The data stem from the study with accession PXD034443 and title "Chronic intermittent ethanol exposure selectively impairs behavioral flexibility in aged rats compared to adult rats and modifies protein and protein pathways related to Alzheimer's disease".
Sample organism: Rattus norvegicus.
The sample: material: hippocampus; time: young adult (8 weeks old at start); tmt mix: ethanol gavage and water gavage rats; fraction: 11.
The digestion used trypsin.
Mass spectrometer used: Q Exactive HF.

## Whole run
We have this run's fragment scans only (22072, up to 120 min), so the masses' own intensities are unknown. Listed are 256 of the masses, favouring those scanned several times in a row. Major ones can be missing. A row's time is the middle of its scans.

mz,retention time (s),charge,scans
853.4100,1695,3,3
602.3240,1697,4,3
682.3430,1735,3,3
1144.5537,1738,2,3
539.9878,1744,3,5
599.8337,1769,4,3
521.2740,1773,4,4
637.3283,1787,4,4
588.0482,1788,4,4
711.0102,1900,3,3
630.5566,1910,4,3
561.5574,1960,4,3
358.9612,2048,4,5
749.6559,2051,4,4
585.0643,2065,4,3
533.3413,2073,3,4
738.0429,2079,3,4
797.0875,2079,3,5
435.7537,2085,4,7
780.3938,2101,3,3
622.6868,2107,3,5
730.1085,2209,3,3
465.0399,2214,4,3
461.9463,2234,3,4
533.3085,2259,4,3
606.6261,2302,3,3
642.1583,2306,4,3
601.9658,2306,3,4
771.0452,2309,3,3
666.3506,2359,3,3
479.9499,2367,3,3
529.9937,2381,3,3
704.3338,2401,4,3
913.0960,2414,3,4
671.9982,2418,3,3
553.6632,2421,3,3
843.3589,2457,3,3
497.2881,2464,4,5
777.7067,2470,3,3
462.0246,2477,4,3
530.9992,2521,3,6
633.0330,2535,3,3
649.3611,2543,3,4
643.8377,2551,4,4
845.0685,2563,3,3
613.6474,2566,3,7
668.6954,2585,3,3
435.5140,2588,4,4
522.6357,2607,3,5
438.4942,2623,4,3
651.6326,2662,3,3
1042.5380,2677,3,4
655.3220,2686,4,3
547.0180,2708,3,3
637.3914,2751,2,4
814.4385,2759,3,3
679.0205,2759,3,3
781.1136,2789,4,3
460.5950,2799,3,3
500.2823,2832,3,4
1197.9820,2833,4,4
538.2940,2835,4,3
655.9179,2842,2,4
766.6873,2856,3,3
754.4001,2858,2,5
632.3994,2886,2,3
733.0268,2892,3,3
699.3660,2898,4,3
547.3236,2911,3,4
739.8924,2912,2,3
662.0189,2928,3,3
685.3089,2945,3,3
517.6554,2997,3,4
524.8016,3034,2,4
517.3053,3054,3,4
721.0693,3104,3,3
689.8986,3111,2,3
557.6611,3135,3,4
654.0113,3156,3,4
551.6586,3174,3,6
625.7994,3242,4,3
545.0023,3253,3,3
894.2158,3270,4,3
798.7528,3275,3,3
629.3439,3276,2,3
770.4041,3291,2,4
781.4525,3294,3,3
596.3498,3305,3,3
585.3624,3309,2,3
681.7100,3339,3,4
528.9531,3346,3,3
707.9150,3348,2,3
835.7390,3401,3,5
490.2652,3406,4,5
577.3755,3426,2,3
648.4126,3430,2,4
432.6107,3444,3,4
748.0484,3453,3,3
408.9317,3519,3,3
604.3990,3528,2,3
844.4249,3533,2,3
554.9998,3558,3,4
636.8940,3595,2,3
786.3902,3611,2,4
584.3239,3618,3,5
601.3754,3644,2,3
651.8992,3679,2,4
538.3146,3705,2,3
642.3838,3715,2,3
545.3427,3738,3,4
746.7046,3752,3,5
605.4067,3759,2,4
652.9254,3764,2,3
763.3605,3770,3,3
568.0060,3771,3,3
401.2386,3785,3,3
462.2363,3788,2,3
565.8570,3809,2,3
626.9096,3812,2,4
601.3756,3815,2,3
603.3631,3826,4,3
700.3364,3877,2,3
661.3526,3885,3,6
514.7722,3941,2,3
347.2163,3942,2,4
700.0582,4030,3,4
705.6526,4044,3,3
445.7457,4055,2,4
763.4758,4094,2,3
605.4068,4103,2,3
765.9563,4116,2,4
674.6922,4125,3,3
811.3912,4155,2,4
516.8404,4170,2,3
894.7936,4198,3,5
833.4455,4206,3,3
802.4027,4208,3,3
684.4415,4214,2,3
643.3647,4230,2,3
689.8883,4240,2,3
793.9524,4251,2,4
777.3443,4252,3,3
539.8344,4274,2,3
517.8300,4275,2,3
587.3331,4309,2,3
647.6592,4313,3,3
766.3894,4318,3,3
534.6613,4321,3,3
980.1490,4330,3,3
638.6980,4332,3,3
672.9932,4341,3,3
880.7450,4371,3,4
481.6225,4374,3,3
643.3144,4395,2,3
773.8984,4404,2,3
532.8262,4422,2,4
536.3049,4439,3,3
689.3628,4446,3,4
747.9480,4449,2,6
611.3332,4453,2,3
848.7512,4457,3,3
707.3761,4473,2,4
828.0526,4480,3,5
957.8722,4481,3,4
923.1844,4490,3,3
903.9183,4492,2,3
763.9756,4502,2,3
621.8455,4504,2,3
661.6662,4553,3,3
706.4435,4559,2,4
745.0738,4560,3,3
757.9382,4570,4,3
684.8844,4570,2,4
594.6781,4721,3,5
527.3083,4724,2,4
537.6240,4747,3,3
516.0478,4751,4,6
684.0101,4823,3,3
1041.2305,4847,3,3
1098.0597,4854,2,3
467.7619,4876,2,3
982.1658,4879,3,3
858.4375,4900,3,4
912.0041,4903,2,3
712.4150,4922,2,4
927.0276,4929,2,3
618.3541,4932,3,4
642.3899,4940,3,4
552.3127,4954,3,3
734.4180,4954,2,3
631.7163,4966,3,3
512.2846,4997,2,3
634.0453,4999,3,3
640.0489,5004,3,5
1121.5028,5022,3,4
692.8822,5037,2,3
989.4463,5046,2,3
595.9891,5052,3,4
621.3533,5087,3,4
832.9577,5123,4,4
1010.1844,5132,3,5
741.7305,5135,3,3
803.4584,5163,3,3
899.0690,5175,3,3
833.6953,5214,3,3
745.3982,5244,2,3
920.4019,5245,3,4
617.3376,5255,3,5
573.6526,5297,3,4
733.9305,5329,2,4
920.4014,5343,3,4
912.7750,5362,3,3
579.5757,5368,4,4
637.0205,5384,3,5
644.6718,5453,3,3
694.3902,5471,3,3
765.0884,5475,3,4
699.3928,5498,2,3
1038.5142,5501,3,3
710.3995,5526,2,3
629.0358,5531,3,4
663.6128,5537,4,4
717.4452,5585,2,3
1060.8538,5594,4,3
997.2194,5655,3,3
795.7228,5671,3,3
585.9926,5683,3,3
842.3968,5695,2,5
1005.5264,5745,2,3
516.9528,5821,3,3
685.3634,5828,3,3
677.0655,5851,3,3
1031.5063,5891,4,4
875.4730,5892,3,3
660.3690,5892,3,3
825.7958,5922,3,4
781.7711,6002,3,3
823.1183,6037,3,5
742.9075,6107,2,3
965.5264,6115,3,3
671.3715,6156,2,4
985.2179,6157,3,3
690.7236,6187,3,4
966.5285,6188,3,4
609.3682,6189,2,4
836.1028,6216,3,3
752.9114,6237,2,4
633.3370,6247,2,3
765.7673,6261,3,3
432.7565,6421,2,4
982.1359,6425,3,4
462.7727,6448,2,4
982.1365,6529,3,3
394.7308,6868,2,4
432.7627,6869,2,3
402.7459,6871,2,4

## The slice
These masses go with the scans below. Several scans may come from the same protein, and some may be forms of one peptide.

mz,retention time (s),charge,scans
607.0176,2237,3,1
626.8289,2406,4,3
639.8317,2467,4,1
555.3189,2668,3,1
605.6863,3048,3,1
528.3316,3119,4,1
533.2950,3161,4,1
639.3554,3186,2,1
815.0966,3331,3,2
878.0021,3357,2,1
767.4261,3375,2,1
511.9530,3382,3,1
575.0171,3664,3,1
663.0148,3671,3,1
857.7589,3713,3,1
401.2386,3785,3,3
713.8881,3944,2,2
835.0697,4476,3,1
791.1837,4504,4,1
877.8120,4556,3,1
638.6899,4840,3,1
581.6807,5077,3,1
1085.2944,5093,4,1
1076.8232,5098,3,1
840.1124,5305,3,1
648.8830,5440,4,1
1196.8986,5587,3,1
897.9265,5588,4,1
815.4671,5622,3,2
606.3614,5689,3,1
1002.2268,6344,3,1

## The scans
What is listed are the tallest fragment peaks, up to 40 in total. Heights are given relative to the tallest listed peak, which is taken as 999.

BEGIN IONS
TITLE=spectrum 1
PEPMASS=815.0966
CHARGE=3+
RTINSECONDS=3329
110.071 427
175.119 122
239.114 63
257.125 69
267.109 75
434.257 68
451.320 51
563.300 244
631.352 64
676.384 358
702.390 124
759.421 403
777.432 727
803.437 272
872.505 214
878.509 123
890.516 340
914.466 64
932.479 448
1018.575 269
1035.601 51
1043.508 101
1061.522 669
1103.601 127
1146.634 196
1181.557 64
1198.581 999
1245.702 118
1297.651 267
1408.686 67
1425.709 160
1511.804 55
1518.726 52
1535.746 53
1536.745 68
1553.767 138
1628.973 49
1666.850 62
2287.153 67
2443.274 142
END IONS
Peaks accounted for: 175.119 = y1 +R | 631.352 = y5 | 702.390 = y6 +A | 803.437 = y7 +T | 932.479 = y8 +E | 1061.522 = y9 +E | 1198.581 = y10 +H | 1297.651 = y11 +V | 1425.709 = y12 +Q | 1553.767 = y13 +Q | 1666.850 = y14 +I | 434.257 = b1 +[TMTpro]-E | 563.300 = b2 +E | 676.384 = b3 +I | 777.432 = b4 +T | 890.516 = b5 +I | 1018.575 = b6 +Q | 1146.634 = b7 +Q | 1245.702 = b8 +V | 1511.804 = b10 +HE | 914.466 = y8-H2O | 1043.508 = y9-H2O | 1181.557 = y10-NH3 | 1408.686 = y12-NH3 | 1535.746 = y13-H2O | 1536.745 = y13-NH3 | 759.421 = b4-H2O | 872.505 = b5-H2O | 2443.274 = precursor | 239.114 = internal HE-CO | 257.125 = internal QQ | 267.109 = internal HE | 110.071 = imm. H
Putative IDs:
#1 [TMTpro]-EEITIQQVHEETANTIQR: very strong

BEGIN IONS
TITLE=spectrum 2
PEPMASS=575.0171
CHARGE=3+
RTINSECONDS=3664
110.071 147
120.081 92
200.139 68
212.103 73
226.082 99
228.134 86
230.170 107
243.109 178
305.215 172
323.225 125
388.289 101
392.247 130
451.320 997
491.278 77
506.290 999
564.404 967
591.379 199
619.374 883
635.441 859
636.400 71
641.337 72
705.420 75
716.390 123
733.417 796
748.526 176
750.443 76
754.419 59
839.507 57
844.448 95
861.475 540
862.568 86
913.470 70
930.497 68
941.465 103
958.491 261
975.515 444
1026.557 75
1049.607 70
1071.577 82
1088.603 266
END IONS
Peaks accounted for: 451.320 = y1 +K[TMTpro] | 564.404 = y2 +L | 635.441 = y3 +A | 748.526 = y4 +L | 862.568 = y5 +N | 392.247 = b1 +[TMTpro]-S | 506.290 = b2 +N | 619.374 = b3 +L | 733.417 = b4 +N | 861.475 = b5 +Q | 975.515 = b6 +N | 1088.603 = b7 +L | 716.390 = b4-NH3 | 844.448 = b5-NH3 | 958.491 = b6-NH3 | 1071.577 = b7-NH3 | 591.379 = a3 | 705.420 = a4 | 200.139 = internal NL-CO | 228.134 = internal NL | 243.109 = internal NQ | 305.215 = whole tag
Putative IDs:
#1 [TMTpro]-SNLNQNLALK[TMTpro]: very strong

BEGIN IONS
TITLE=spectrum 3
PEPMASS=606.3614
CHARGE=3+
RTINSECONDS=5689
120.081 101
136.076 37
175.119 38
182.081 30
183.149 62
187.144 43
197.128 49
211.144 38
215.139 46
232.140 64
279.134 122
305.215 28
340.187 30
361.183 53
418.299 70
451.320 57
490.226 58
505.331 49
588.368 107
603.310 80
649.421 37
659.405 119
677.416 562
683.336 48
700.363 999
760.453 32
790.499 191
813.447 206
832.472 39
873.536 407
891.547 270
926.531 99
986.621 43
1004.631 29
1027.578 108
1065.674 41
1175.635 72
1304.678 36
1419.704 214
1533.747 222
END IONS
Peaks accounted for: 175.119 = y1 +R | 232.140 = y2 +G | 361.183 = y3 +E | 490.226 = y4 +E | 603.310 = y5 +L | 700.363 = y6 +P | 813.447 = y7 +L | 926.531 = y8 +L | 1027.578 = y9 +T | 418.299 = b1 +[TMTpro]-L | 505.331 = b2 +S | 677.416 = b4 +TA | 790.499 = b5 +I | 891.547 = b6 +T | 1004.631 = b7 +L | 683.336 = y6-NH3 | 588.368 = b3-H2O | 659.405 = b4-H2O | 873.536 = b6-H2O | 986.621 = b7-H2O | 649.421 = a4 | 183.149 = internal LP-CO | 187.144 = internal IT-CO | 197.128 = internal IT-H2O | 211.144 = internal LP | 215.139 = internal IT | 340.187 = internal PLE | 305.215 = whole tag
Putative IDs:
#1 [TMTpro]-LSTAITLLPLEEGR: very strong

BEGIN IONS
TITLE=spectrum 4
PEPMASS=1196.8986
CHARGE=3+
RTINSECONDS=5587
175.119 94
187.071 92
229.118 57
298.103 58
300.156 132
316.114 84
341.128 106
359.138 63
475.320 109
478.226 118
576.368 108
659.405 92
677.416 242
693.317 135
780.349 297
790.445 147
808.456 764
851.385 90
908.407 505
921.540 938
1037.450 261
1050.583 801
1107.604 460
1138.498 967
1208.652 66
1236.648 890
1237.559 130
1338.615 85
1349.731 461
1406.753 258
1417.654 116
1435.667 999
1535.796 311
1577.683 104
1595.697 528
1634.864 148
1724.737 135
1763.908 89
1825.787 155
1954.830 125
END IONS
Peaks accounted for: 175.119 = y1 +R | 478.226 = y4 +SSE | 693.317 = y6 +SQ | 780.349 = y7 +S | 851.385 = y8 +A | 908.407 = y9 +G | 1037.450 = y10 +E | 1138.498 = y11 +T | 1237.559 = y12 +V | 1338.615 = y13 +T | 1435.667 = y14 +P | 1595.697 = y15 +C[Carbamidomethyl] | 1724.737 = y16 +E | 1825.787 = y17 +T | 1954.830 = y18 +E | 475.320 = b2 +[TMTpro]-GI | 576.368 = b3 +T | 677.416 = b4 +T | 808.456 = b5 +M | 921.540 = b6 +I | 1050.583 = b7 +E | 1107.604 = b8 +G | 1236.648 = b9 +E | 1349.731 = b10 +L | 1406.753 = b11 +G | 1535.796 = b12 +E | 1634.864 = b13 +V | 1763.908 = b14 +E | 1417.654 = y14-H2O | 1577.683 = y15-H2O | 659.405 = b4-H2O | 790.445 = b5-H2O | 1208.652 = a9 | 187.071 = internal EG | 229.118 = internal EV | 298.103 = internal EGE-H2O | 300.156 = internal IEG | 316.114 = internal EGE | 341.128 = internal C[Carbamidomethyl]PT-H2O | 359.138 = internal C[Carbamidomethyl]PT
Putative IDs:
#1 [TMTpro]-GITTMIEGELGEVETEC[Carbamidomethyl]PTVTEGASSQSSER: very strong

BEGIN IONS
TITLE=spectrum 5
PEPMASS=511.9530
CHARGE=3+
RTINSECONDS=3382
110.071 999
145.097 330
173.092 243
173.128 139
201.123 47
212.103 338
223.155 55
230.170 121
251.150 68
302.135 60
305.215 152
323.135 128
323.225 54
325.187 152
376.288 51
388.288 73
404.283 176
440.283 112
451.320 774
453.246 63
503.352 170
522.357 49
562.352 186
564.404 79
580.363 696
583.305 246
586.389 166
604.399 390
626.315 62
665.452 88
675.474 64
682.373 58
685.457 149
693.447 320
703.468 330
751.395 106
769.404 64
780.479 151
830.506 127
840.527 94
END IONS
Peaks accounted for: 451.320 = y1 +K[TMTpro] | 580.363 = y2 +E | 693.447 = y3 +L | 780.479 = y4 +S | 173.092 = b2 +TA | 302.135 = b3 +E | 626.315 = b6 +PNL | 562.352 = y2-H2O | 145.097 = a2 | 325.187 = internal PNL | 453.246 = internal PNLQ | 305.215 = whole tag
Putative IDs:
#1 TAEPNLQSLEK[TMTpro]: very strong

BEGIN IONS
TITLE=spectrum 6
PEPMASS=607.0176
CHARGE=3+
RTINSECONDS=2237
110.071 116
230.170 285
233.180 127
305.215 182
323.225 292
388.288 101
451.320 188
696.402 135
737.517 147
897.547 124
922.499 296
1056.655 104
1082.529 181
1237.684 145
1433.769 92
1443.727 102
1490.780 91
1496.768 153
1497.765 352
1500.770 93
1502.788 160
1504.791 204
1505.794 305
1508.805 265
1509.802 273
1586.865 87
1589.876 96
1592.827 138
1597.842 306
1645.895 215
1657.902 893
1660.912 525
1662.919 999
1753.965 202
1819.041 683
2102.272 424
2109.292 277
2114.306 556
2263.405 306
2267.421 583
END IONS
Peaks accounted for: 451.320 = y1 +K[TMTpro] | 696.402 = y3 +NM | 922.499 = y5 +PE | 1082.529 = y6 +C[Carbamidomethyl] | 737.517 = b1 +[TMTpro]-K[TMTpro] | 897.547 = b2 +C[Carbamidomethyl] | 1237.684 = b5 +PEN | 1819.041 = precursor | 305.215 = whole tag
Putative IDs:
#1 [TMTpro]-K[TMTpro]C[Carbamidomethyl]PENMK[TMTpro]: strong

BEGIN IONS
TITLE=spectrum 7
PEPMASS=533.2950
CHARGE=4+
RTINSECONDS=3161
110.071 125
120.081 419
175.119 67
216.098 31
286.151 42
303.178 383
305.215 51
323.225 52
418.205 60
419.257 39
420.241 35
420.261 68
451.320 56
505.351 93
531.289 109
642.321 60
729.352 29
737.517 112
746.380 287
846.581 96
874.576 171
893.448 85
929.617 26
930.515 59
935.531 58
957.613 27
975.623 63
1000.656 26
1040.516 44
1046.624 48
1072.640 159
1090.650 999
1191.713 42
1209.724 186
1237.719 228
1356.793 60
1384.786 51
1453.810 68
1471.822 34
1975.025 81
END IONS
Peaks accounted for: 175.119 = y1 +R | 303.178 = y2 +Q | 418.205 = y3 +D | 531.289 = y4 +L | 746.380 = y6 +SQ | 893.448 = y7 +F | 1040.516 = y8 +F | 737.517 = b1 +[TMTpro]-K[TMTpro] | 874.576 = b2 +H | 975.623 = b3 +T | 1090.650 = b4 +D | 1237.719 = b5 +F | 1384.786 = b6 +F | 1471.822 = b7 +S | 286.151 = y2-NH3 | 642.321 = y5-NH3 | 729.352 = y6-NH3 | 957.613 = b3-H2O | 1072.640 = b4-H2O | 1453.810 = b7-H2O | 846.581 = a2 | 1209.724 = a5 | 1356.793 = a6 | 216.098 = internal SQ | 110.071 = imm. H | 120.081 = imm. F | 305.215 = whole tag
Putative IDs:
#1 [TMTpro]-K[TMTpro]HTDFFSQLDQR: very strong

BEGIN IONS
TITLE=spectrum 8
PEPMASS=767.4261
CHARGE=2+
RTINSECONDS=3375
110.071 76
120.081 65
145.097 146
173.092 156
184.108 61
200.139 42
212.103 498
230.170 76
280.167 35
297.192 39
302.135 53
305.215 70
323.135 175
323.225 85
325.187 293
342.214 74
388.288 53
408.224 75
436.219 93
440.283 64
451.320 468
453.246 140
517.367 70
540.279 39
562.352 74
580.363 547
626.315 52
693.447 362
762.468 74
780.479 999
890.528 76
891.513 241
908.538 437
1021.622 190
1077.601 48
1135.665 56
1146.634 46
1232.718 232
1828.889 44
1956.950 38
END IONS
The same neutral mass as scan 5, at another charge and at about the same time. The peaks in common include scan 5's b2, b3, b6, y1, y2, y3 and y4.
Peaks accounted for: 451.320 = y1 +K[TMTpro] | 580.363 = y2 +E | 693.447 = y3 +L | 780.479 = y4 +S | 908.538 = y5 +Q | 1021.622 = y6 +L | 1135.665 = y7 +N | 1232.718 = y8 +P | 173.092 = b2 +TA | 302.135 = b3 +E | 626.315 = b6 +PNL | 562.352 = y2-H2O | 762.468 = y4-H2O | 890.528 = y5-H2O | 891.513 = y5-NH3 | 145.097 = a2 | 184.108 = internal PN-CO | 212.103 = internal PN | 325.187 = internal PNL | 453.246 = internal PNLQ | 540.279 = internal PNLQS | 305.215 = whole tag
Putative IDs:
#1 TAEPNLQSLEK[TMTpro]: very strong

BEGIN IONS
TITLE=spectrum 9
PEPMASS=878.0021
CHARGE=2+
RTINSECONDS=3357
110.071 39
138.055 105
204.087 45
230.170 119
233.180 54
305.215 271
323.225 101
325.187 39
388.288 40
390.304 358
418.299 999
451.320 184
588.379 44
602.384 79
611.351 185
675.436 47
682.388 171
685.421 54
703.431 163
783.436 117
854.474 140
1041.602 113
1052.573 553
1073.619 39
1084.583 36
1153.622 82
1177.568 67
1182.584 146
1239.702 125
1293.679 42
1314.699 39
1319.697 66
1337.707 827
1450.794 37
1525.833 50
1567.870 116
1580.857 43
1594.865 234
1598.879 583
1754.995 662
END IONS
Peaks accounted for: 451.320 = y1 +K[TMTpro] | 611.351 = y2 +C[Carbamidomethyl] | 682.388 = y3 +A | 783.436 = y4 +T | 854.474 = y5 +A | 1052.573 = y7 +PT | 1153.622 = y8 +T | 1337.707 = y10 +PS | 418.299 = b1 +[TMTpro]-L | 602.384 = b3 +PS | 703.431 = b4 +T | 1073.619 = b8 | 1319.697 = y10-H2O | 685.421 = b4-H2O | 390.304 = a1 | 675.436 = a4 | 1754.995 = precursor | 305.215 = whole tag
Putative IDs:
#1 [TMTpro]-LPSTPTATAC[Carbamidomethyl]K[TMTpro]: very strong

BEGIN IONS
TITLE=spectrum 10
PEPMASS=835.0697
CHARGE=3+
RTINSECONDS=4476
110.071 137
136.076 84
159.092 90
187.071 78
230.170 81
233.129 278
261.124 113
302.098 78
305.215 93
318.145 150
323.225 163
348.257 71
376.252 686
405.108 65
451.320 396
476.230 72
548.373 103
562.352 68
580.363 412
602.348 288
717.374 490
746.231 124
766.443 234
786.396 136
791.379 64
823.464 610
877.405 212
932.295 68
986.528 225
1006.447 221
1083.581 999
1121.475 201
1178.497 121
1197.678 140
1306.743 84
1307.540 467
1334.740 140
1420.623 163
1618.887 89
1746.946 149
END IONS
Peaks accounted for: 451.320 = y1 +K[TMTpro] | 580.363 = y2 +E | 766.443 = y3 +W | 823.464 = y4 +G | 986.528 = y5 +Y | 1083.581 = y6 +P | 376.252 = b1 +[TMTpro]-A | 602.348 = b3 +PE | 717.374 = b4 +D | 877.405 = b5 +C[Carbamidomethyl] | 1006.447 = b6 +E | 1121.475 = b7 +D | 1178.497 = b8 +G | 1307.540 = b9 +E | 1420.623 = b10 +L | 562.352 = y2-H2O | 348.257 = a1 | 187.071 = internal GE | 233.129 = internal PY-CO | 261.124 = internal PY | 302.098 = internal EDG | 318.145 = internal PYG | 405.108 = internal EDC[Carbamidomethyl] | 746.231 = internal PEDC[Carbamidomethyl]ED | 136.076 = imm. Y | 159.092 = imm. W | 305.215 = whole tag
Putative IDs:
#1 [TMTpro]-APEDC[Carbamidomethyl]EDGELPYGWEK[TMTpro]: very strong

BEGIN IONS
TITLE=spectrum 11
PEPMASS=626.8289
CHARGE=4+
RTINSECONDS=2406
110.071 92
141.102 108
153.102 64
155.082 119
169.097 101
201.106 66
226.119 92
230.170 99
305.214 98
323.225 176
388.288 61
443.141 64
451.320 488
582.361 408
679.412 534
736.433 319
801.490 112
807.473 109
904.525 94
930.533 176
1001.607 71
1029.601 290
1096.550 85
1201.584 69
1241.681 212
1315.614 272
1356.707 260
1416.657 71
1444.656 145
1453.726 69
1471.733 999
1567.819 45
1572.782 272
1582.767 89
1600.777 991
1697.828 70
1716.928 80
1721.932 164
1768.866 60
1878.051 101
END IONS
Peaks accounted for: 451.320 = y1 +K[TMTpro] | 582.361 = y2 +M | 679.412 = y3 +P | 736.433 = y4 +G | 807.473 = y5 +A | 904.525 = y6 +P | 801.490 = b4 | 930.533 = b5 +E | 1029.601 = b6 +V | 1241.681 = b8 +PD | 1356.707 = b9 +D | 1471.733 = b10 +D | 1600.777 = b11 +E | 1697.828 = b12 +P | 1768.866 = b13 +A | 1453.726 = b10-H2O | 1582.767 = b11-H2O | 1001.607 = a6 | 1572.782 = a11 | 141.102 = internal PA-CO | 155.082 = internal GP | 169.097 = internal PA | 226.119 = internal PAG | 443.141 = internal PDDD | 305.214 = whole tag
Putative IDs:
#1 K[TMTpro]RPDEVPDDDEPAGPMK[TMTpro]: very strong

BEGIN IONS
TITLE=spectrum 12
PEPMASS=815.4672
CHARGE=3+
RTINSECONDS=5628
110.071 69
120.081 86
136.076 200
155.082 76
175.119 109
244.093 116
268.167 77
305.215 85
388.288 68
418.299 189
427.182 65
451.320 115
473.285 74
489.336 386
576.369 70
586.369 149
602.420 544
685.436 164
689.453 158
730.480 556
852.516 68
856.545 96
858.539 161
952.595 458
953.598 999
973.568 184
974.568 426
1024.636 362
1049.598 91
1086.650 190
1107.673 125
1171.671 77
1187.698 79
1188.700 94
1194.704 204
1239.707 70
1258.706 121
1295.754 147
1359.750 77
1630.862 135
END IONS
Peaks accounted for: 175.119 = y1 +R | 473.285 = y4 +QAV | 586.369 = y5 +I | 685.436 = y6 +V | 952.595 = y9 +PGL | 418.299 = b1 +[TMTpro]-L | 489.336 = b2 +A | 602.420 = b3 +L | 730.480 = b4 +Q | 858.539 = b5 +Q | 973.568 = b6 +D | 1086.650 = b7 +L | 1187.698 = b8 +T | 155.082 = internal PG | 244.093 = internal QD | 268.167 = internal PGL | 305.215 = whole tag | 1188.700 = b8 M+1
Putative IDs:
#1 [TMTpro]-LALQQDLTSM[Oxidation]APGLVIQAVR: very strong

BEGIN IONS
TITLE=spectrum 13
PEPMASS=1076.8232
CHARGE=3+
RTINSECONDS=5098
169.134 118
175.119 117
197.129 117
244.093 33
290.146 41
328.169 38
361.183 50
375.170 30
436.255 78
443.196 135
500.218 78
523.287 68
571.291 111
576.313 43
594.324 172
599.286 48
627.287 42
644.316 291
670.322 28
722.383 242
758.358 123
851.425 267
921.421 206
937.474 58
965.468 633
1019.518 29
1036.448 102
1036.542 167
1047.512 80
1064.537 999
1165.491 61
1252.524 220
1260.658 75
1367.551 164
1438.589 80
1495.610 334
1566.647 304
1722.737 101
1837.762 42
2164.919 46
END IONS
Peaks accounted for: 175.119 = y1 +R | 290.146 = y2 +D | 361.183 = y3 +A | 644.316 = y5 +PW | 758.358 = y6 +N | 921.421 = y7 +Y | 1036.448 = y8 +D | 1165.491 = y9 +E | 1252.524 = y10 +S | 1367.551 = y11 +D | 1438.589 = y12 +A | 1495.610 = y13 +G | 1566.647 = y14 +A | 1722.737 = y16 +GV | 1837.762 = y17 +N[Deamidated] | 2164.919 = y20 +PVM | 436.255 = b1 +[TMTpro]-M | 523.287 = b2 +S | 594.324 = b3 +A | 722.383 = b4 +Q | 851.425 = b5 +E | 965.468 = b6 +N | 1064.537 = b7 +V | 1260.658 = b9 +PV | 627.287 = y5-NH3 | 576.313 = b3-H2O | 1047.512 = b7-NH3 | 937.474 = a6 | 1036.542 = a7 | 169.134 = internal VP-CO | 197.129 = internal VP | 244.093 = internal EN | 328.169 = internal PVM | 443.196 = internal PVMN[Deamidated] | 500.218 = internal PVMN[Deamidated]G | 599.286 = internal PVMN[Deamidated]GV
Putative IDs:
#1 [TMTpro]-MSAQENVPVMN[Deamidated]GVAGADSEDYNPWADR: very strong

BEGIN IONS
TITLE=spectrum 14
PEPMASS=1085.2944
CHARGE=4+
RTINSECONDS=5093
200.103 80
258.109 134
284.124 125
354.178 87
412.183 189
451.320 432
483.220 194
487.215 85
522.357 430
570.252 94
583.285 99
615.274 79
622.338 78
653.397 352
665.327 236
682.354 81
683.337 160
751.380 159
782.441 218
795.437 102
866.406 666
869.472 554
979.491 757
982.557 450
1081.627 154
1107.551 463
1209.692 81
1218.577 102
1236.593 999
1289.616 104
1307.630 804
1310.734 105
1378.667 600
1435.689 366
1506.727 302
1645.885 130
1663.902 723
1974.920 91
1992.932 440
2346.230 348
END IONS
Peaks accounted for: 451.320 = y1 +K[TMTpro] | 522.357 = y2 +A | 653.397 = y3 +M | 782.441 = y4 +E | 869.472 = y5 +S | 982.557 = y6 +L | 1081.627 = y7 +V | 1209.692 = y8 +Q | 1310.734 = y9 +T | 1663.902 = y13 | 2346.230 = y20 | 622.338 = b3 +[TMTpro]-DTT | 751.380 = b4 +E | 866.406 = b5 +D | 979.491 = b6 +L | 1107.551 = b7 +Q | 1236.593 = b8 +E | 1307.630 = b9 +A | 1378.667 = b10 +A | 1435.689 = b11 +G | 1506.727 = b12 +A | 1992.932 = b17 | 1645.885 = y13-H2O | 1218.577 = b8-H2O | 1289.616 = b9-H2O | 1974.920 = b17-H2O | 200.103 = internal AQ | 258.109 = internal QE | 284.124 = internal PGE | 354.178 = internal QAPG | 412.183 = internal PGEQ | 483.220 = internal PGEQA | 570.252 = internal PGEQAS | 583.285 = internal PAGQTQ
Putative IDs:
#1 [TMTpro]-DTTEDLQEAAGASEAQAPGEQASLPAGQTQVLSEMAK[TMTpro]: very strong

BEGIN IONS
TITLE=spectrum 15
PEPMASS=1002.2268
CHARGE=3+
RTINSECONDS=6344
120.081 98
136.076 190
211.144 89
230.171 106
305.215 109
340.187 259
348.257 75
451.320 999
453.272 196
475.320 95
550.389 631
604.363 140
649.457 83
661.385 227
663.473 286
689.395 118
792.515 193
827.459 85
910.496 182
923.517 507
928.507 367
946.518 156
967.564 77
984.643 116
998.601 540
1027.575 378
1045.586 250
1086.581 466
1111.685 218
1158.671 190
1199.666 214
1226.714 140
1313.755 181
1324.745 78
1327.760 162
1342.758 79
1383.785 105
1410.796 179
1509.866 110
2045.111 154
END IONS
Peaks accounted for: 689.395 = y6 | 998.601 = y9 +PVI | 1111.685 = y10 +L | 1226.714 = y11 +D | 1327.760 = y12 +T | 475.320 = b2 +[TMTpro]-AV | 604.363 = b3 +E | 661.385 = b4 +G | 946.518 = b7 +PST | 1045.586 = b8 +V | 1158.671 = b9 +L | 1410.796 = y13-CH4SO | 1509.866 = y14-CH4SO | 827.459 = b6-H2O | 928.507 = b7-H2O | 1027.575 = b8-H2O | 1342.758 = b11-H2O | 348.257 = a1 | 305.215 = whole tag
Putative IDs:
#1 [TMTpro]-AVEGPSTVLTTAVM[Oxidation]TDLPVISNILSR: strong

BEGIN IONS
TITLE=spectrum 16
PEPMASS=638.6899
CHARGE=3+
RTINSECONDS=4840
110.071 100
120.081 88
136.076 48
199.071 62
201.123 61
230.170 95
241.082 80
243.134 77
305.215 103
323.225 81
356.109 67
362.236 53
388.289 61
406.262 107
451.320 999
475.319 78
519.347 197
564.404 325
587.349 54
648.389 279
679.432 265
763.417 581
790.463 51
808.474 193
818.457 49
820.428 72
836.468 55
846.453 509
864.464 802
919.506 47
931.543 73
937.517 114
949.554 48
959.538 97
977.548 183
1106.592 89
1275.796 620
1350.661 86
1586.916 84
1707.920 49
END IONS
Peaks accounted for: 451.320 = y1 +K[TMTpro] | 564.404 = y2 +I | 679.432 = y3 +D | 808.474 = y4 +E | 937.517 = y5 +E | 406.262 = b1 +[TMTpro]-T | 519.347 = b2 +L | 648.389 = b3 +E | 763.417 = b4 +D | 864.464 = b5 +T | 977.548 = b6 +L | 1106.592 = b7 +E | 1350.661 = b9 +ED | 790.463 = y4-H2O | 919.506 = y5-H2O | 846.453 = b5-H2O | 959.538 = b6-H2O | 836.468 = a5 | 949.554 = a6 | 243.134 = internal LE | 305.215 = whole tag
Putative IDs:
#1 [TMTpro]-TLEDTLEEDIK[TMTpro]: very strong

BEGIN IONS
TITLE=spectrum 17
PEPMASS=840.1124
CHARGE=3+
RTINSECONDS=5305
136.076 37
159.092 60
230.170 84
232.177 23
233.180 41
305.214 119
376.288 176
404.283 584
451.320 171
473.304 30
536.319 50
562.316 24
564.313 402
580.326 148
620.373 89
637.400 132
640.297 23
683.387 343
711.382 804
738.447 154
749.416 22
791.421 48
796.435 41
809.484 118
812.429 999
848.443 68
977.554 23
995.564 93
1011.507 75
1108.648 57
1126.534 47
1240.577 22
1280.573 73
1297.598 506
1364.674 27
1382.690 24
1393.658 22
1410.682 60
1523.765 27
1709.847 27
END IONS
Peaks accounted for: 451.320 = y1 +K[TMTpro] | 637.400 = y2 +W | 738.447 = y3 +T | 809.484 = y4 +A | 995.564 = y5 +W | 1108.648 = y6 +I | 580.326 = b3 +[TMTpro]-SST | 791.421 = b5 +PN | 848.443 = b6 +G | 1011.507 = b7 +Y | 1126.534 = b8 +D | 1240.577 = b9 +N | 1297.598 = b10 +G | 1410.682 = b11 +I | 1523.765 = b12 +I | 1709.847 = b13 +W | 620.373 = y2-NH3 | 977.554 = y5-H2O | 562.316 = b3-H2O | 1280.573 = b10-NH3 | 1393.658 = b11-NH3 | 1382.690 = a11 | 136.076 = imm. Y | 159.092 = imm. W | 305.214 = whole tag
Putative IDs:
#1 [TMTpro]-SSTPNGYDNGIIWATWK[TMTpro]: very strong

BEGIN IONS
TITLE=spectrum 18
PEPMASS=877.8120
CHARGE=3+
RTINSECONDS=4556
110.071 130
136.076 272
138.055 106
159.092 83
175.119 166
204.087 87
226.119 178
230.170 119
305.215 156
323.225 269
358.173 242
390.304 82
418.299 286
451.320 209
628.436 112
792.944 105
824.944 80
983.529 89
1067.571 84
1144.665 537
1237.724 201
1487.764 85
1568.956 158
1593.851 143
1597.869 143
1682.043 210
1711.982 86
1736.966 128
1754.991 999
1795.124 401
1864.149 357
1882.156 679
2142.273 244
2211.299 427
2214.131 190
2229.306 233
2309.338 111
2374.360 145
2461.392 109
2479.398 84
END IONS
Peaks accounted for: 175.119 = y1 +R | 1144.665 = y7 | 2214.131 = y16 | 418.299 = b1 +[TMTpro]-L | 628.436 = b3 +PL | 1487.764 = b10 | 390.304 = a1 | 159.092 = imm. W | 305.215 = whole tag
Putative IDs:
#1 [TMTpro]-LPLWQQAC[Carbamidomethyl]ADPN[Deamidated]K[TMTpro]IPDR: weak

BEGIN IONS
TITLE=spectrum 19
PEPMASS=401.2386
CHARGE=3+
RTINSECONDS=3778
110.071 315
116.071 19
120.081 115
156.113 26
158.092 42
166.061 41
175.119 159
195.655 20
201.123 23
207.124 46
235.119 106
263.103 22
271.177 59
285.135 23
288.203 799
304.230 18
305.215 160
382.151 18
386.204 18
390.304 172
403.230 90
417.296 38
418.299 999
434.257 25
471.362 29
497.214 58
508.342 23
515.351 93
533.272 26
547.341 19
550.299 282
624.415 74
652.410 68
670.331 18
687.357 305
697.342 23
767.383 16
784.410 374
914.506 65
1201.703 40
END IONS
Peaks accounted for: 175.119 = y1 +R | 288.203 = y2 +L | 403.230 = y3 +D | 550.299 = y4 +F | 687.357 = y5 +H | 784.410 = y6 +P | 418.299 = b1 +[TMTpro]-L | 515.351 = b2 +P | 652.410 = b3 +H | 914.506 = b5 +FD | 158.092 = y1-NH3 | 271.177 = y2-NH3 | 386.204 = y3-NH3 | 533.272 = y4-NH3 | 670.331 = y5-NH3 | 767.383 = y6-NH3 | 390.304 = a1 | 624.415 = a3 | 1201.703 = precursor | 207.124 = internal PH-CO | 235.119 = internal PH | 263.103 = internal FD | 285.135 = internal HF | 497.214 = internal PHFD | 110.071 = imm. H | 120.081 = imm. F | 305.215 = whole tag
Putative IDs:
#1 [TMTpro]-LPHFDLR: very strong

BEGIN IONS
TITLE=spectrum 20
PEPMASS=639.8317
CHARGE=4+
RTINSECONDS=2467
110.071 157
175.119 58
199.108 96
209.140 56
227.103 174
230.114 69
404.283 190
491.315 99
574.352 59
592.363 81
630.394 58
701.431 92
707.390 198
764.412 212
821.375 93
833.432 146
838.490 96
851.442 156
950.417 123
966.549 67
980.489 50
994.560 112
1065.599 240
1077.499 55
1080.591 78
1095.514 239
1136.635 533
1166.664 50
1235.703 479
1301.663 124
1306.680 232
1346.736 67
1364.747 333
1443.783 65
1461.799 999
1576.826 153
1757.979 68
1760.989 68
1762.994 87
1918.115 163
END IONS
Peaks accounted for: 175.119 = y1 +R | 994.560 = y6 | 1065.599 = y7 +A | 1136.635 = y8 +A | 1235.703 = y9 +V | 1364.747 = y10 +E | 1461.799 = y11 +P | 1576.826 = y12 +D | 404.283 = b1 +[TMTpro]-V | 491.315 = b2 +S | 592.363 = b3 +T | 707.390 = b4 +N[Deamidated] | 764.412 = b5 +G | 851.442 = b6 +S | 980.489 = b7 +E | 1095.514 = b8 +D | 1346.736 = y10-H2O | 1443.783 = y11-H2O | 574.352 = b3-H2O | 833.432 = b6-H2O | 1077.499 = b8-H2O | 199.108 = internal PE-CO | 227.103 = internal PE | 230.114 = internal AAS
Putative IDs:
#1 [TMTpro]-VSTN[Deamidated]GSEDPEVAASGENK[TMTpro]R: very strong

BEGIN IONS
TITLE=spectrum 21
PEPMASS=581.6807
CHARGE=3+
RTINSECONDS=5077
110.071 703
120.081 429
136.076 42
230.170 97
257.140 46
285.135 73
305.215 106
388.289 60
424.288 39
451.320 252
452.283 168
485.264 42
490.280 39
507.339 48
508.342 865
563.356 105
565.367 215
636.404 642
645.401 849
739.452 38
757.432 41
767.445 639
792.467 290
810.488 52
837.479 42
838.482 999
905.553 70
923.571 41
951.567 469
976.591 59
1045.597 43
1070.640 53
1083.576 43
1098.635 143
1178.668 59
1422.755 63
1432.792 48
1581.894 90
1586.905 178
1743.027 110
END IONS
Peaks accounted for: 451.320 = y1 +K[TMTpro] | 508.342 = y2 +G | 645.401 = y3 +H | 792.467 = y4 +F | 905.553 = y5 +L | 976.591 = y6 +A | 1178.668 = y8 +AM | 452.283 = b1 +[TMTpro]-F | 565.367 = b2 +I | 636.404 = b3 +A | 767.445 = b4 +M | 838.482 = b5 +A | 951.567 = b6 +L | 1098.635 = b7 +F | 424.288 = a1 | 739.452 = a4 | 810.488 = a5 | 923.571 = a6 | 1070.640 = a7 | 1743.027 = precursor | 257.140 = internal FH-CO | 285.135 = internal FH | 110.071 = imm. H | 120.081 = imm. F | 305.215 = whole tag
Putative IDs:
#1 [TMTpro]-FIAMALFHGK[TMTpro]: very strong

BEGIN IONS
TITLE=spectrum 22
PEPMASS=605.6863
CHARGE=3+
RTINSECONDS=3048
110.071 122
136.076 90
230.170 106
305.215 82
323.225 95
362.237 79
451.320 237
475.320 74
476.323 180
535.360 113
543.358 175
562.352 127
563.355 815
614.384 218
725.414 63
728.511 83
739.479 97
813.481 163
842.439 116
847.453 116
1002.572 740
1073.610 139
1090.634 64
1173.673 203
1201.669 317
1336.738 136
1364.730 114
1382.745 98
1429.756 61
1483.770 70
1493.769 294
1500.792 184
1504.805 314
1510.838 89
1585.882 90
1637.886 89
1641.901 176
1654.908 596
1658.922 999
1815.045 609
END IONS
Peaks accounted for: 451.320 = y1 +K[TMTpro] | 614.384 = y2 +Y | 813.481 = y4 +AQ | 1002.572 = b6 | 1073.610 = b7 +A | 1201.669 = b8 +Q | 1364.730 = b9 +Y | 725.414 = y3-NH3 | 1336.738 = y9-H2O | 543.358 = b2-NH3 | 739.479 = b4-NH3 | 1173.673 = a8 | 1815.045 = precursor | 136.076 = imm. Y | 305.215 = whole tag
Putative IDs:
#1 [TMTpro]-RVPVMDAQYK[TMTpro]: strong

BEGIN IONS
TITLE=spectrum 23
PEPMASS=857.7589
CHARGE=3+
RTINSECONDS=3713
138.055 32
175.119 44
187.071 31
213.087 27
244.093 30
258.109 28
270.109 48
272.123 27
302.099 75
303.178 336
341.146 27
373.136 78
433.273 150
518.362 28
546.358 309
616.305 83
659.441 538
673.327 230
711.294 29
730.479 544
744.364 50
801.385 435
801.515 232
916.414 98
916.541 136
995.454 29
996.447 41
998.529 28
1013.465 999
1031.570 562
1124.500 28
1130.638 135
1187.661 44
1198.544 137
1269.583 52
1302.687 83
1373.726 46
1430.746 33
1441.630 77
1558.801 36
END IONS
Peaks accounted for: 175.119 = y1 +R | 303.178 = y2 +Q | 616.305 = y5 +PTD | 673.327 = y6 +G | 744.364 = y7 +A | 801.385 = y8 +G | 916.414 = y9 +D | 1013.465 = y10 +P | 1198.544 = y12 +GQ | 1269.583 = y13 +A | 1441.630 = y15 +GD | 433.273 = b1 +[TMTpro]-Q | 546.358 = b2 +I | 659.441 = b3 +L | 730.479 = b4 +A | 801.515 = b5 +A | 916.541 = b6 +D | 1031.570 = b7 +D | 1130.638 = b8 +V | 1187.661 = b9 +G | 1302.687 = b10 +D | 1373.726 = b11 +A | 1430.746 = b12 +G | 1558.801 = b13 +Q | 995.454 = y10-H2O | 996.447 = y10-NH3 | 1124.500 = y11-NH3 | 518.362 = a2 | 187.071 = internal AD | 213.087 = internal PD | 244.093 = internal DQ | 258.109 = internal AAD | 270.109 = internal PDG | 272.123 = internal DVG | 302.099 = internal ADD | 341.146 = internal QPD | 373.136 = internal AADD
Putative IDs:
#1 [TMTpro]-QILAADDVGDAGQPDGAGPTDQR: very strong

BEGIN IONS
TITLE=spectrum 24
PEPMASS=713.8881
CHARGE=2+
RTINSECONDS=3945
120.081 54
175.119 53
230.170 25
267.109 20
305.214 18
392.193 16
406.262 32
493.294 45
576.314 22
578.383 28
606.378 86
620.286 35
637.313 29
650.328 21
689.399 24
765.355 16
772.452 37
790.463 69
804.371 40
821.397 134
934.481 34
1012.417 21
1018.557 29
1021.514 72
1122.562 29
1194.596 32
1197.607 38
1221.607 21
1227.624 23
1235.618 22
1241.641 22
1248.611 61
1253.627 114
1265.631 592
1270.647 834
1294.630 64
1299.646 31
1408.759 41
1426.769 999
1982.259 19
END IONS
Peaks accounted for: 175.119 = y1 +R | 637.313 = y5 | 821.397 = y7 +PS | 934.481 = y8 +L | 1021.514 = y9 +S | 406.262 = b1 +[TMTpro]-T | 493.294 = b2 +S | 606.378 = b3 +L | 790.463 = b5 +PS | 1018.557 = b7 +PM | 392.193 = y3-NH3 | 620.286 = y5-NH3 | 804.371 = y7-NH3 | 772.452 = b5-H2O | 578.383 = a3 | 1426.769 = precursor | 120.081 = imm. F | 305.214 = whole tag
Putative IDs:
#1 [TMTpro]-TSLPSPMFSR: very strong

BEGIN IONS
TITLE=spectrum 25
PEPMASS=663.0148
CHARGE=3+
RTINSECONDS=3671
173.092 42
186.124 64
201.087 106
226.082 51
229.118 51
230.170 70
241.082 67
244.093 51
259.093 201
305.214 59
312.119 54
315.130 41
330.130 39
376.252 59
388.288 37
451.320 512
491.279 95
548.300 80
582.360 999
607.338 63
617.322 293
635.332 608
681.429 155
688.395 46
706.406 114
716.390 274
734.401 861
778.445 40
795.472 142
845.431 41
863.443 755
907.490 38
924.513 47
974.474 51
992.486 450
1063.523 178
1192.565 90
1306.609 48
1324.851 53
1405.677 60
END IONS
Peaks accounted for: 451.320 = y1 +K[TMTpro] | 582.360 = y2 +M | 681.429 = y3 +V | 795.472 = y4 +N | 924.513 = y5 +E | 376.252 = b1 +[TMTpro]-A | 491.279 = b2 +D | 548.300 = b3 +G | 635.332 = b4 +S | 734.401 = b5 +V | 863.443 = b6 +E | 992.486 = b7 +E | 1063.523 = b8 +A | 1192.565 = b9 +E | 1306.609 = b10 +N | 1405.677 = b11 +V | 778.445 = y4-NH3 | 907.490 = y5-NH3 | 617.322 = b4-H2O | 716.390 = b5-H2O | 845.431 = b6-H2O | 974.474 = b7-H2O | 607.338 = a4 | 706.406 = a5 | 173.092 = internal EA-CO | 201.087 = internal EA | 226.082 = internal EN-H2O | 229.118 = internal VE | 241.082 = internal EE-H2O | 244.093 = internal EN | 259.093 = internal EE | 312.119 = internal EEA-H2O | 315.130 = internal AEN | 330.130 = internal EEA | 305.214 = whole tag
Putative IDs:
#1 [TMTpro]-ADGSVEEAENVMK[TMTpro]: very strong

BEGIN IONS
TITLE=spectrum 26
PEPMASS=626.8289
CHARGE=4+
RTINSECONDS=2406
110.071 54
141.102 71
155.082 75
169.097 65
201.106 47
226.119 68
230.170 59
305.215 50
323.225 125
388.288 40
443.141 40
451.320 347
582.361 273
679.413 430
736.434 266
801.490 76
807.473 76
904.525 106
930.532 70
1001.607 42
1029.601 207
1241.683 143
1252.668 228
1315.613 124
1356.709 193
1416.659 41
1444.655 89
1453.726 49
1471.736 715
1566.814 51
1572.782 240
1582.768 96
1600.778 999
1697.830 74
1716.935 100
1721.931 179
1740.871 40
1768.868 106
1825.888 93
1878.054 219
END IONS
The same precursor as scan 11 and at about the same time. The peaks in common include scan 11's b12, b13, y1, y2, y3, y4, y5 and y6.
Peaks accounted for: 451.320 = y1 +K[TMTpro] | 582.361 = y2 +M | 679.413 = y3 +P | 736.434 = y4 +G | 807.473 = y5 +A | 904.525 = y6 +P | 801.490 = b4 | 930.532 = b5 +E | 1029.601 = b6 +V | 1241.683 = b8 +PD | 1356.709 = b9 +D | 1471.736 = b10 +D | 1600.778 = b11 +E | 1697.830 = b12 +P | 1768.868 = b13 +A | 1825.888 = b14 +G | 1453.726 = b10-H2O | 1582.768 = b11-H2O | 1001.607 = a6 | 1572.782 = a11 | 1740.871 = a13 | 141.102 = internal PA-CO | 155.082 = internal GP | 169.097 = internal PA | 226.119 = internal PAG | 443.141 = internal PDDD | 305.215 = whole tag
Putative IDs:
#1 K[TMTpro]RPDEVPDDDEPAGPMK[TMTpro]: very strong

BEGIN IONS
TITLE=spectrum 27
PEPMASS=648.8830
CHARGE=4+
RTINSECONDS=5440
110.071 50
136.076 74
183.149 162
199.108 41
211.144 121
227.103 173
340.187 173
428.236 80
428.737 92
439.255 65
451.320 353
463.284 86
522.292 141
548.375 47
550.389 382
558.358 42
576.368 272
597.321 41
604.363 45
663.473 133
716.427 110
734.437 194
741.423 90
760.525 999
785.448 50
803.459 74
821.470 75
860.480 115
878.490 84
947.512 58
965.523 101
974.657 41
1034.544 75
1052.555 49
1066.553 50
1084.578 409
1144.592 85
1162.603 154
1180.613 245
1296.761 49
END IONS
Peaks accounted for: 451.320 = y1 +K[TMTpro] | 550.389 = y2 +V | 663.473 = y3 +L | 760.525 = y4 +P | 974.657 = y6 +TI | 463.284 = b2 +[TMTpro]-AS | 576.368 = b3 +L | 734.437 = b5 +AS | 821.470 = b6 +S | 878.490 = b7 +G | 965.523 = b8 +S | 1052.555 = b9 +S | 1180.613 = b10 +Q | 558.358 = b3-H2O | 716.427 = b5-H2O | 803.459 = b6-H2O | 860.480 = b7-H2O | 947.512 = b8-H2O | 1034.544 = b9-H2O | 1162.603 = b10-H2O | 548.375 = a3 | 1296.761 = precursor(2+) | 183.149 = internal IP-CO | 199.108 = internal PE-CO | 211.144 = internal IP | 227.103 = internal PE | 340.187 = internal PEL | 439.255 = internal PELV
Putative IDs:
#1 [TMTpro]-ASLASSGSSQPELVTIPLVK[TMTpro]: very strong

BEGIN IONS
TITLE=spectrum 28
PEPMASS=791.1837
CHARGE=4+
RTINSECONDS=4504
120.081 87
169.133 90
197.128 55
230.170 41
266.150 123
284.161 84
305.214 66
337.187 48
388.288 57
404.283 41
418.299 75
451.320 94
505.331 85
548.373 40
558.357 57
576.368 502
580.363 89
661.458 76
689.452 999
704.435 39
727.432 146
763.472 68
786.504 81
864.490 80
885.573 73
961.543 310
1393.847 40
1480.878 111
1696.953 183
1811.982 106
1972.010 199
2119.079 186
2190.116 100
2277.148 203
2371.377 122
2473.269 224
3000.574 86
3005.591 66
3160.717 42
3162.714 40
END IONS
Peaks accounted for: 451.320 = y1 +K[TMTpro] | 580.363 = y2 +E | 727.432 = y3 +F | 864.490 = y4 +H | 961.543 = y5 +P | 1393.847 = y6 +K[TMTpro] | 1480.878 = y7 +S | 1696.953 = y9 +SE | 1811.982 = y10 +D | 1972.010 = y11 +C[Carbamidomethyl] | 2119.079 = y12 +F | 2190.116 = y13 +A | 2277.148 = y14 +S | 2473.269 = y16 +PV | 418.299 = b1 +[TMTpro]-L | 505.331 = b2 +S | 576.368 = b3 +A | 689.452 = b4 +I | 786.504 = b5 +P | 885.573 = b6 +V | 558.357 = b3-H2O | 548.373 = a3 | 661.458 = a4 | 169.133 = internal PV-CO | 197.128 = internal PV | 266.150 = internal PVS-H2O | 284.161 = internal PVS | 120.081 = imm. F | 305.214 = whole tag
Putative IDs:
#1 [TMTpro]-LSAIPVSAFC[Carbamidomethyl]DSESK[TMTpro]PHFEK[TMTpro]: very strong

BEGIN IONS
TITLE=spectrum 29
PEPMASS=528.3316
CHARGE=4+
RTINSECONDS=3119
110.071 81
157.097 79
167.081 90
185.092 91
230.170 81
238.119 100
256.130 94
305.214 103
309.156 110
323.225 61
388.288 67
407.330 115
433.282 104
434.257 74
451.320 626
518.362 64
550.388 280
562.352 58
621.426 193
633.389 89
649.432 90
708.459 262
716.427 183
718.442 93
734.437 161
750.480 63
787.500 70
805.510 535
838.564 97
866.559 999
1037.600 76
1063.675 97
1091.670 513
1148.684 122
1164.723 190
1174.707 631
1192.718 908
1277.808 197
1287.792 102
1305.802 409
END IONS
Peaks accounted for: 451.320 = y1 +K[TMTpro] | 550.388 = y2 +V | 621.426 = y3 +A | 708.459 = y4 +S | 805.510 = y5 +P | 434.257 = b1 +[TMTpro]-E | 866.559 = b2 +K[TMTpro] | 1091.670 = b4 +PQ | 1192.718 = b5 +T | 1305.802 = b6 +L | 787.500 = y5-H2O | 1174.707 = b5-H2O | 1287.792 = b6-H2O | 838.564 = a2 | 1063.675 = a4 | 1164.723 = a5 | 1277.808 = a6 | 157.097 = internal PS-CO | 167.081 = internal PS-H2O | 185.092 = internal PS | 238.119 = internal PSA-H2O | 256.130 = internal PSA | 305.214 = whole tag
Putative IDs:
#1 [TMTpro]-EK[TMTpro]PQTLPSAVK[TMTpro]: very strong

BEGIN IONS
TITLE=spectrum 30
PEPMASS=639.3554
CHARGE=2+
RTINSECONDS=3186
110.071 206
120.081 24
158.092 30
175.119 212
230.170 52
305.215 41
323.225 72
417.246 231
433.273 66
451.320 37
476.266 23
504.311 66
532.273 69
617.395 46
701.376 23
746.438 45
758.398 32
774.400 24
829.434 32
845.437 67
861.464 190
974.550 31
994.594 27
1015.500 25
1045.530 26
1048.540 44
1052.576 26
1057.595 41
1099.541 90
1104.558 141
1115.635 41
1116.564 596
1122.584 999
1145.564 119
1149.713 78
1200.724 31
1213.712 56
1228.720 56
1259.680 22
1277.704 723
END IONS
Peaks accounted for: 175.119 = y1 +R | 417.246 = y3 +LE | 532.273 = y4 +D | 774.400 = y6 +LE | 845.437 = y7 +A | 433.273 = b1 +[TMTpro]-Q | 504.311 = b2 +A | 617.395 = b3 +L | 746.438 = b4 +E | 861.464 = b5 +D | 974.550 = b6 +L | 158.092 = y1-NH3 | 1277.704 = precursor | 305.215 = whole tag
Putative IDs:
#1 [TMTpro]-QALEDLER: very strong

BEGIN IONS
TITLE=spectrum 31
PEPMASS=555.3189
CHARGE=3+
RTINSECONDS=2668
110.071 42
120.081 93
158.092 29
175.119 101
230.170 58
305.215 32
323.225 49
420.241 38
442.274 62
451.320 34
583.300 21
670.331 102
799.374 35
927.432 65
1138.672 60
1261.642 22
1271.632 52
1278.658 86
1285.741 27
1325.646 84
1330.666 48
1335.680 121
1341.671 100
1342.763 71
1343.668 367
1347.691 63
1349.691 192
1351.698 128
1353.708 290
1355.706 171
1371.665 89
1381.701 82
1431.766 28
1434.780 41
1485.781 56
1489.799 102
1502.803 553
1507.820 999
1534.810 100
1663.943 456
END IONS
Peaks accounted for: 175.119 = y1 +R | 583.300 = y5 | 670.331 = y6 +S | 799.374 = y7 +E | 927.432 = y8 +Q | 1138.672 = b5 | 1285.741 = b6 +F | 1342.763 = b7 +G | 158.092 = y1-NH3 | 1663.943 = precursor | 120.081 = imm. F | 305.215 = whole tag
Putative IDs:
#1 [TMTpro]-K[TMTpro]QESGFGFR: strong

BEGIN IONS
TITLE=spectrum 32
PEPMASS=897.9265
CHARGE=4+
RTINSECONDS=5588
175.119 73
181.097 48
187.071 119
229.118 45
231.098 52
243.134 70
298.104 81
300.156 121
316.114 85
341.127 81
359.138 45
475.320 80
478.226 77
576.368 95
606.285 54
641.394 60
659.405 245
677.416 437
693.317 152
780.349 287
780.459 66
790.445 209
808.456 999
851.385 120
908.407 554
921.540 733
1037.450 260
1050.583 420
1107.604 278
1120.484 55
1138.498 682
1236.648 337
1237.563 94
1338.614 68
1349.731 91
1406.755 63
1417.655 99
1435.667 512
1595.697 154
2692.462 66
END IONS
Same neutral mass as scan 4, at another charge and at about the same time. Recurring here: scan 4's y8, y9, y10, y11, y12, y13, y14 and y15.
Peaks accounted for: 175.119 = y1 +R | 478.226 = y4 +SSE | 606.285 = y5 +Q | 693.317 = y6 +S | 780.349 = y7 +S | 851.385 = y8 +A | 908.407 = y9 +G | 1037.450 = y10 +E | 1138.498 = y11 +T | 1237.563 = y12 +V | 1338.614 = y13 +T | 1435.667 = y14 +P | 1595.697 = y15 +C[Carbamidomethyl] | 1120.484 = y21(2+) | 475.320 = b2 +[TMTpro]-GI | 576.368 = b3 +T | 677.416 = b4 +T | 808.456 = b5 +M | 921.540 = b6 +I | 1050.583 = b7 +E | 1107.604 = b8 +G | 1236.648 = b9 +E | 1349.731 = b10 +L | 1406.755 = b11 +G | 1417.655 = y14-H2O | 659.405 = b4-H2O | 790.445 = b5-H2O | 780.459 = a5 | 187.071 = internal EG | 229.118 = internal EV | 231.098 = internal ET | 243.134 = internal IE | 298.104 = internal EGE-H2O | 300.156 = internal IEG | 316.114 = internal EGE | 341.127 = internal C[Carbamidomethyl]PT-H2O | 359.138 = internal C[Carbamidomethyl]PT
Putative IDs:
#1 [TMTpro]-GITTMIEGELGEVETEC[Carbamidomethyl]PTVTEGASSQSSER: very strong

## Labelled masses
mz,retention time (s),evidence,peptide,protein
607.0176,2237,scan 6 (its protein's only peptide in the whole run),[TMTpro]-K[TMTpro]C[Carbamidomethyl]PENMK[TMTpro],Tmem67 (rests on one peptide)
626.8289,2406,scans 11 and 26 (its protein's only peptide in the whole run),K[TMTpro]RPDEVPDDDEPAGPMK[TMTpro],Nptn (or a close relative) (rests on one peptide)
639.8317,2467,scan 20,[TMTpro]-VSTN[Deamidated]GSEDPEVAASGENK[TMTpro]R,Itch
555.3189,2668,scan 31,[TMTpro]-K[TMTpro]QESGFGFR,Magi3
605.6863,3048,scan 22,[TMTpro]-RVPVMDAQYK[TMTpro],Syne1
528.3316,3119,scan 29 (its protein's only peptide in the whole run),[TMTpro]-EK[TMTpro]PQTLPSAVK[TMTpro],Ppp1r8 (rests on one peptide)
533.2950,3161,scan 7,[TMTpro]-K[TMTpro]HTDFFSQLDQR,Syne1
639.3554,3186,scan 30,[TMTpro]-QALEDLER,Klc4 (or a close relative)
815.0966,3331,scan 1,[TMTpro]-EEITIQQVHEETANTIQR,Syne1
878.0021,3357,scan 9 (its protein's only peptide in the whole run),[TMTpro]-LPSTPTATAC[Carbamidomethyl]K[TMTpro],Larp4b (rests on one peptide)
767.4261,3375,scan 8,TAEPNLQSLEK[TMTpro],Ttyh3
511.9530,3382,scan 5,TAEPNLQSLEK[TMTpro],Ttyh3
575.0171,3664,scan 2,[TMTpro]-SNLNQNLALK[TMTpro],Syne1
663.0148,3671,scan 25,[TMTpro]-ADGSVEEAENVMK[TMTpro],Syne1
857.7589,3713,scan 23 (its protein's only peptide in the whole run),[TMTpro]-QILAADDVGDAGQPDGAGPTDQR,Zbtb7a (rests on one peptide)
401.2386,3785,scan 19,[TMTpro]-LPHFDLR,Ttyh3
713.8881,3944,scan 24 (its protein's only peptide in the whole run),[TMTpro]-TSLPSPMFSR,Osbpl1a (rests on one peptide)
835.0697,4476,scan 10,[TMTpro]-APEDC[Carbamidomethyl]EDGELPYGWEK[TMTpro],Magi3
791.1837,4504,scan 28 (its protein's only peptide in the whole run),[TMTpro]-LSAIPVSAFC[Carbamidomethyl]DSESK[TMTpro]PHFEK[TMTpro],Kyat3 (rests on one peptide)
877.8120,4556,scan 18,[TMTpro]-LPLWQQAC[Carbamidomethyl]ADPN[Deamidated]K[TMTpro]IPDR (only a guess),"Baiap2, if the peptide is right"
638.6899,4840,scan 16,[TMTpro]-TLEDTLEEDIK[TMTpro],Syne1
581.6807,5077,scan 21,[TMTpro]-FIAMALFHGK[TMTpro],Itch
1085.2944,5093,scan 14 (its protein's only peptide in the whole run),[TMTpro]-DTTEDLQEAAGASEAQAPGEQASLPAGQTQVLSEMAK[TMTpro],Tmed8 (rests on one peptide)
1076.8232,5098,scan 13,[TMTpro]-MSAQENVPVMN[Deamidated]GVAGADSEDYNPWADR,Baiap2
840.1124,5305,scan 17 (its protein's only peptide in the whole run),[TMTpro]-SSTPNGYDNGIIWATWK[TMTpro],Fgg (rests on one peptide)
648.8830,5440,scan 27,[TMTpro]-ASLASSGSSQPELVTIPLVK[TMTpro],Magi3
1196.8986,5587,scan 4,[TMTpro]-GITTMIEGELGEVETEC[Carbamidomethyl]PTVTEGASSQSSER,Mon2
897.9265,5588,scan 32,[TMTpro]-GITTMIEGELGEVETEC[Carbamidomethyl]PTVTEGASSQSSER,Mon2
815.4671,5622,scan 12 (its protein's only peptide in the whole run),[TMTpro]-LALQQDLTSM[Oxidation]APGLVIQAVR,Erlin2 (rests on one peptide)
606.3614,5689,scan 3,[TMTpro]-LSTAITLLPLEEGR,Phldb1
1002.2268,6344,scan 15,[TMTpro]-AVEGPSTVLTTAVM[Oxidation]TDLPVISNILSR,Mon2

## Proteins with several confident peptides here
- Scans 1, 2, 7, 16, 22 and 25: 6 peptides of Spectrin repeat containing nuclear envelope protein 1 (Syne1, A0ABK0LEP2). These scans cover residues 417-434, 563-575, 745-754, 952-963, 1417-1427 and 6582-6591 of its 8820 residues.
- Scans 4, 15 and 32: 2 peptides of Protein MON2 homolog (Mon2, D3ZCG3). These scans cover residues 497-527 and 724-749 of its 1715 residues.
- Scans 5, 8 and 19: 2 peptides of Protein tweety homolog (Ttyh3, A0A0G2K0W3). These scans cover residues 18-24 and 146-156 of its 526 residues.
- Scans 10, 27 and 31: 3 peptides of Membrane-associated guanylate kinase, WW and PDZ domain-containing protein 3 (Magi3, Q9JK71). These scans cover residues 335-350, 567-586 and 734-742 of its 1470 residues.
- Scans 20 and 21: 2 peptides of E3 ubiquitin-protein ligase (Itch, A0A0G2K9T1). These scans cover residues 175-193 and 605-614 of its 864 residues.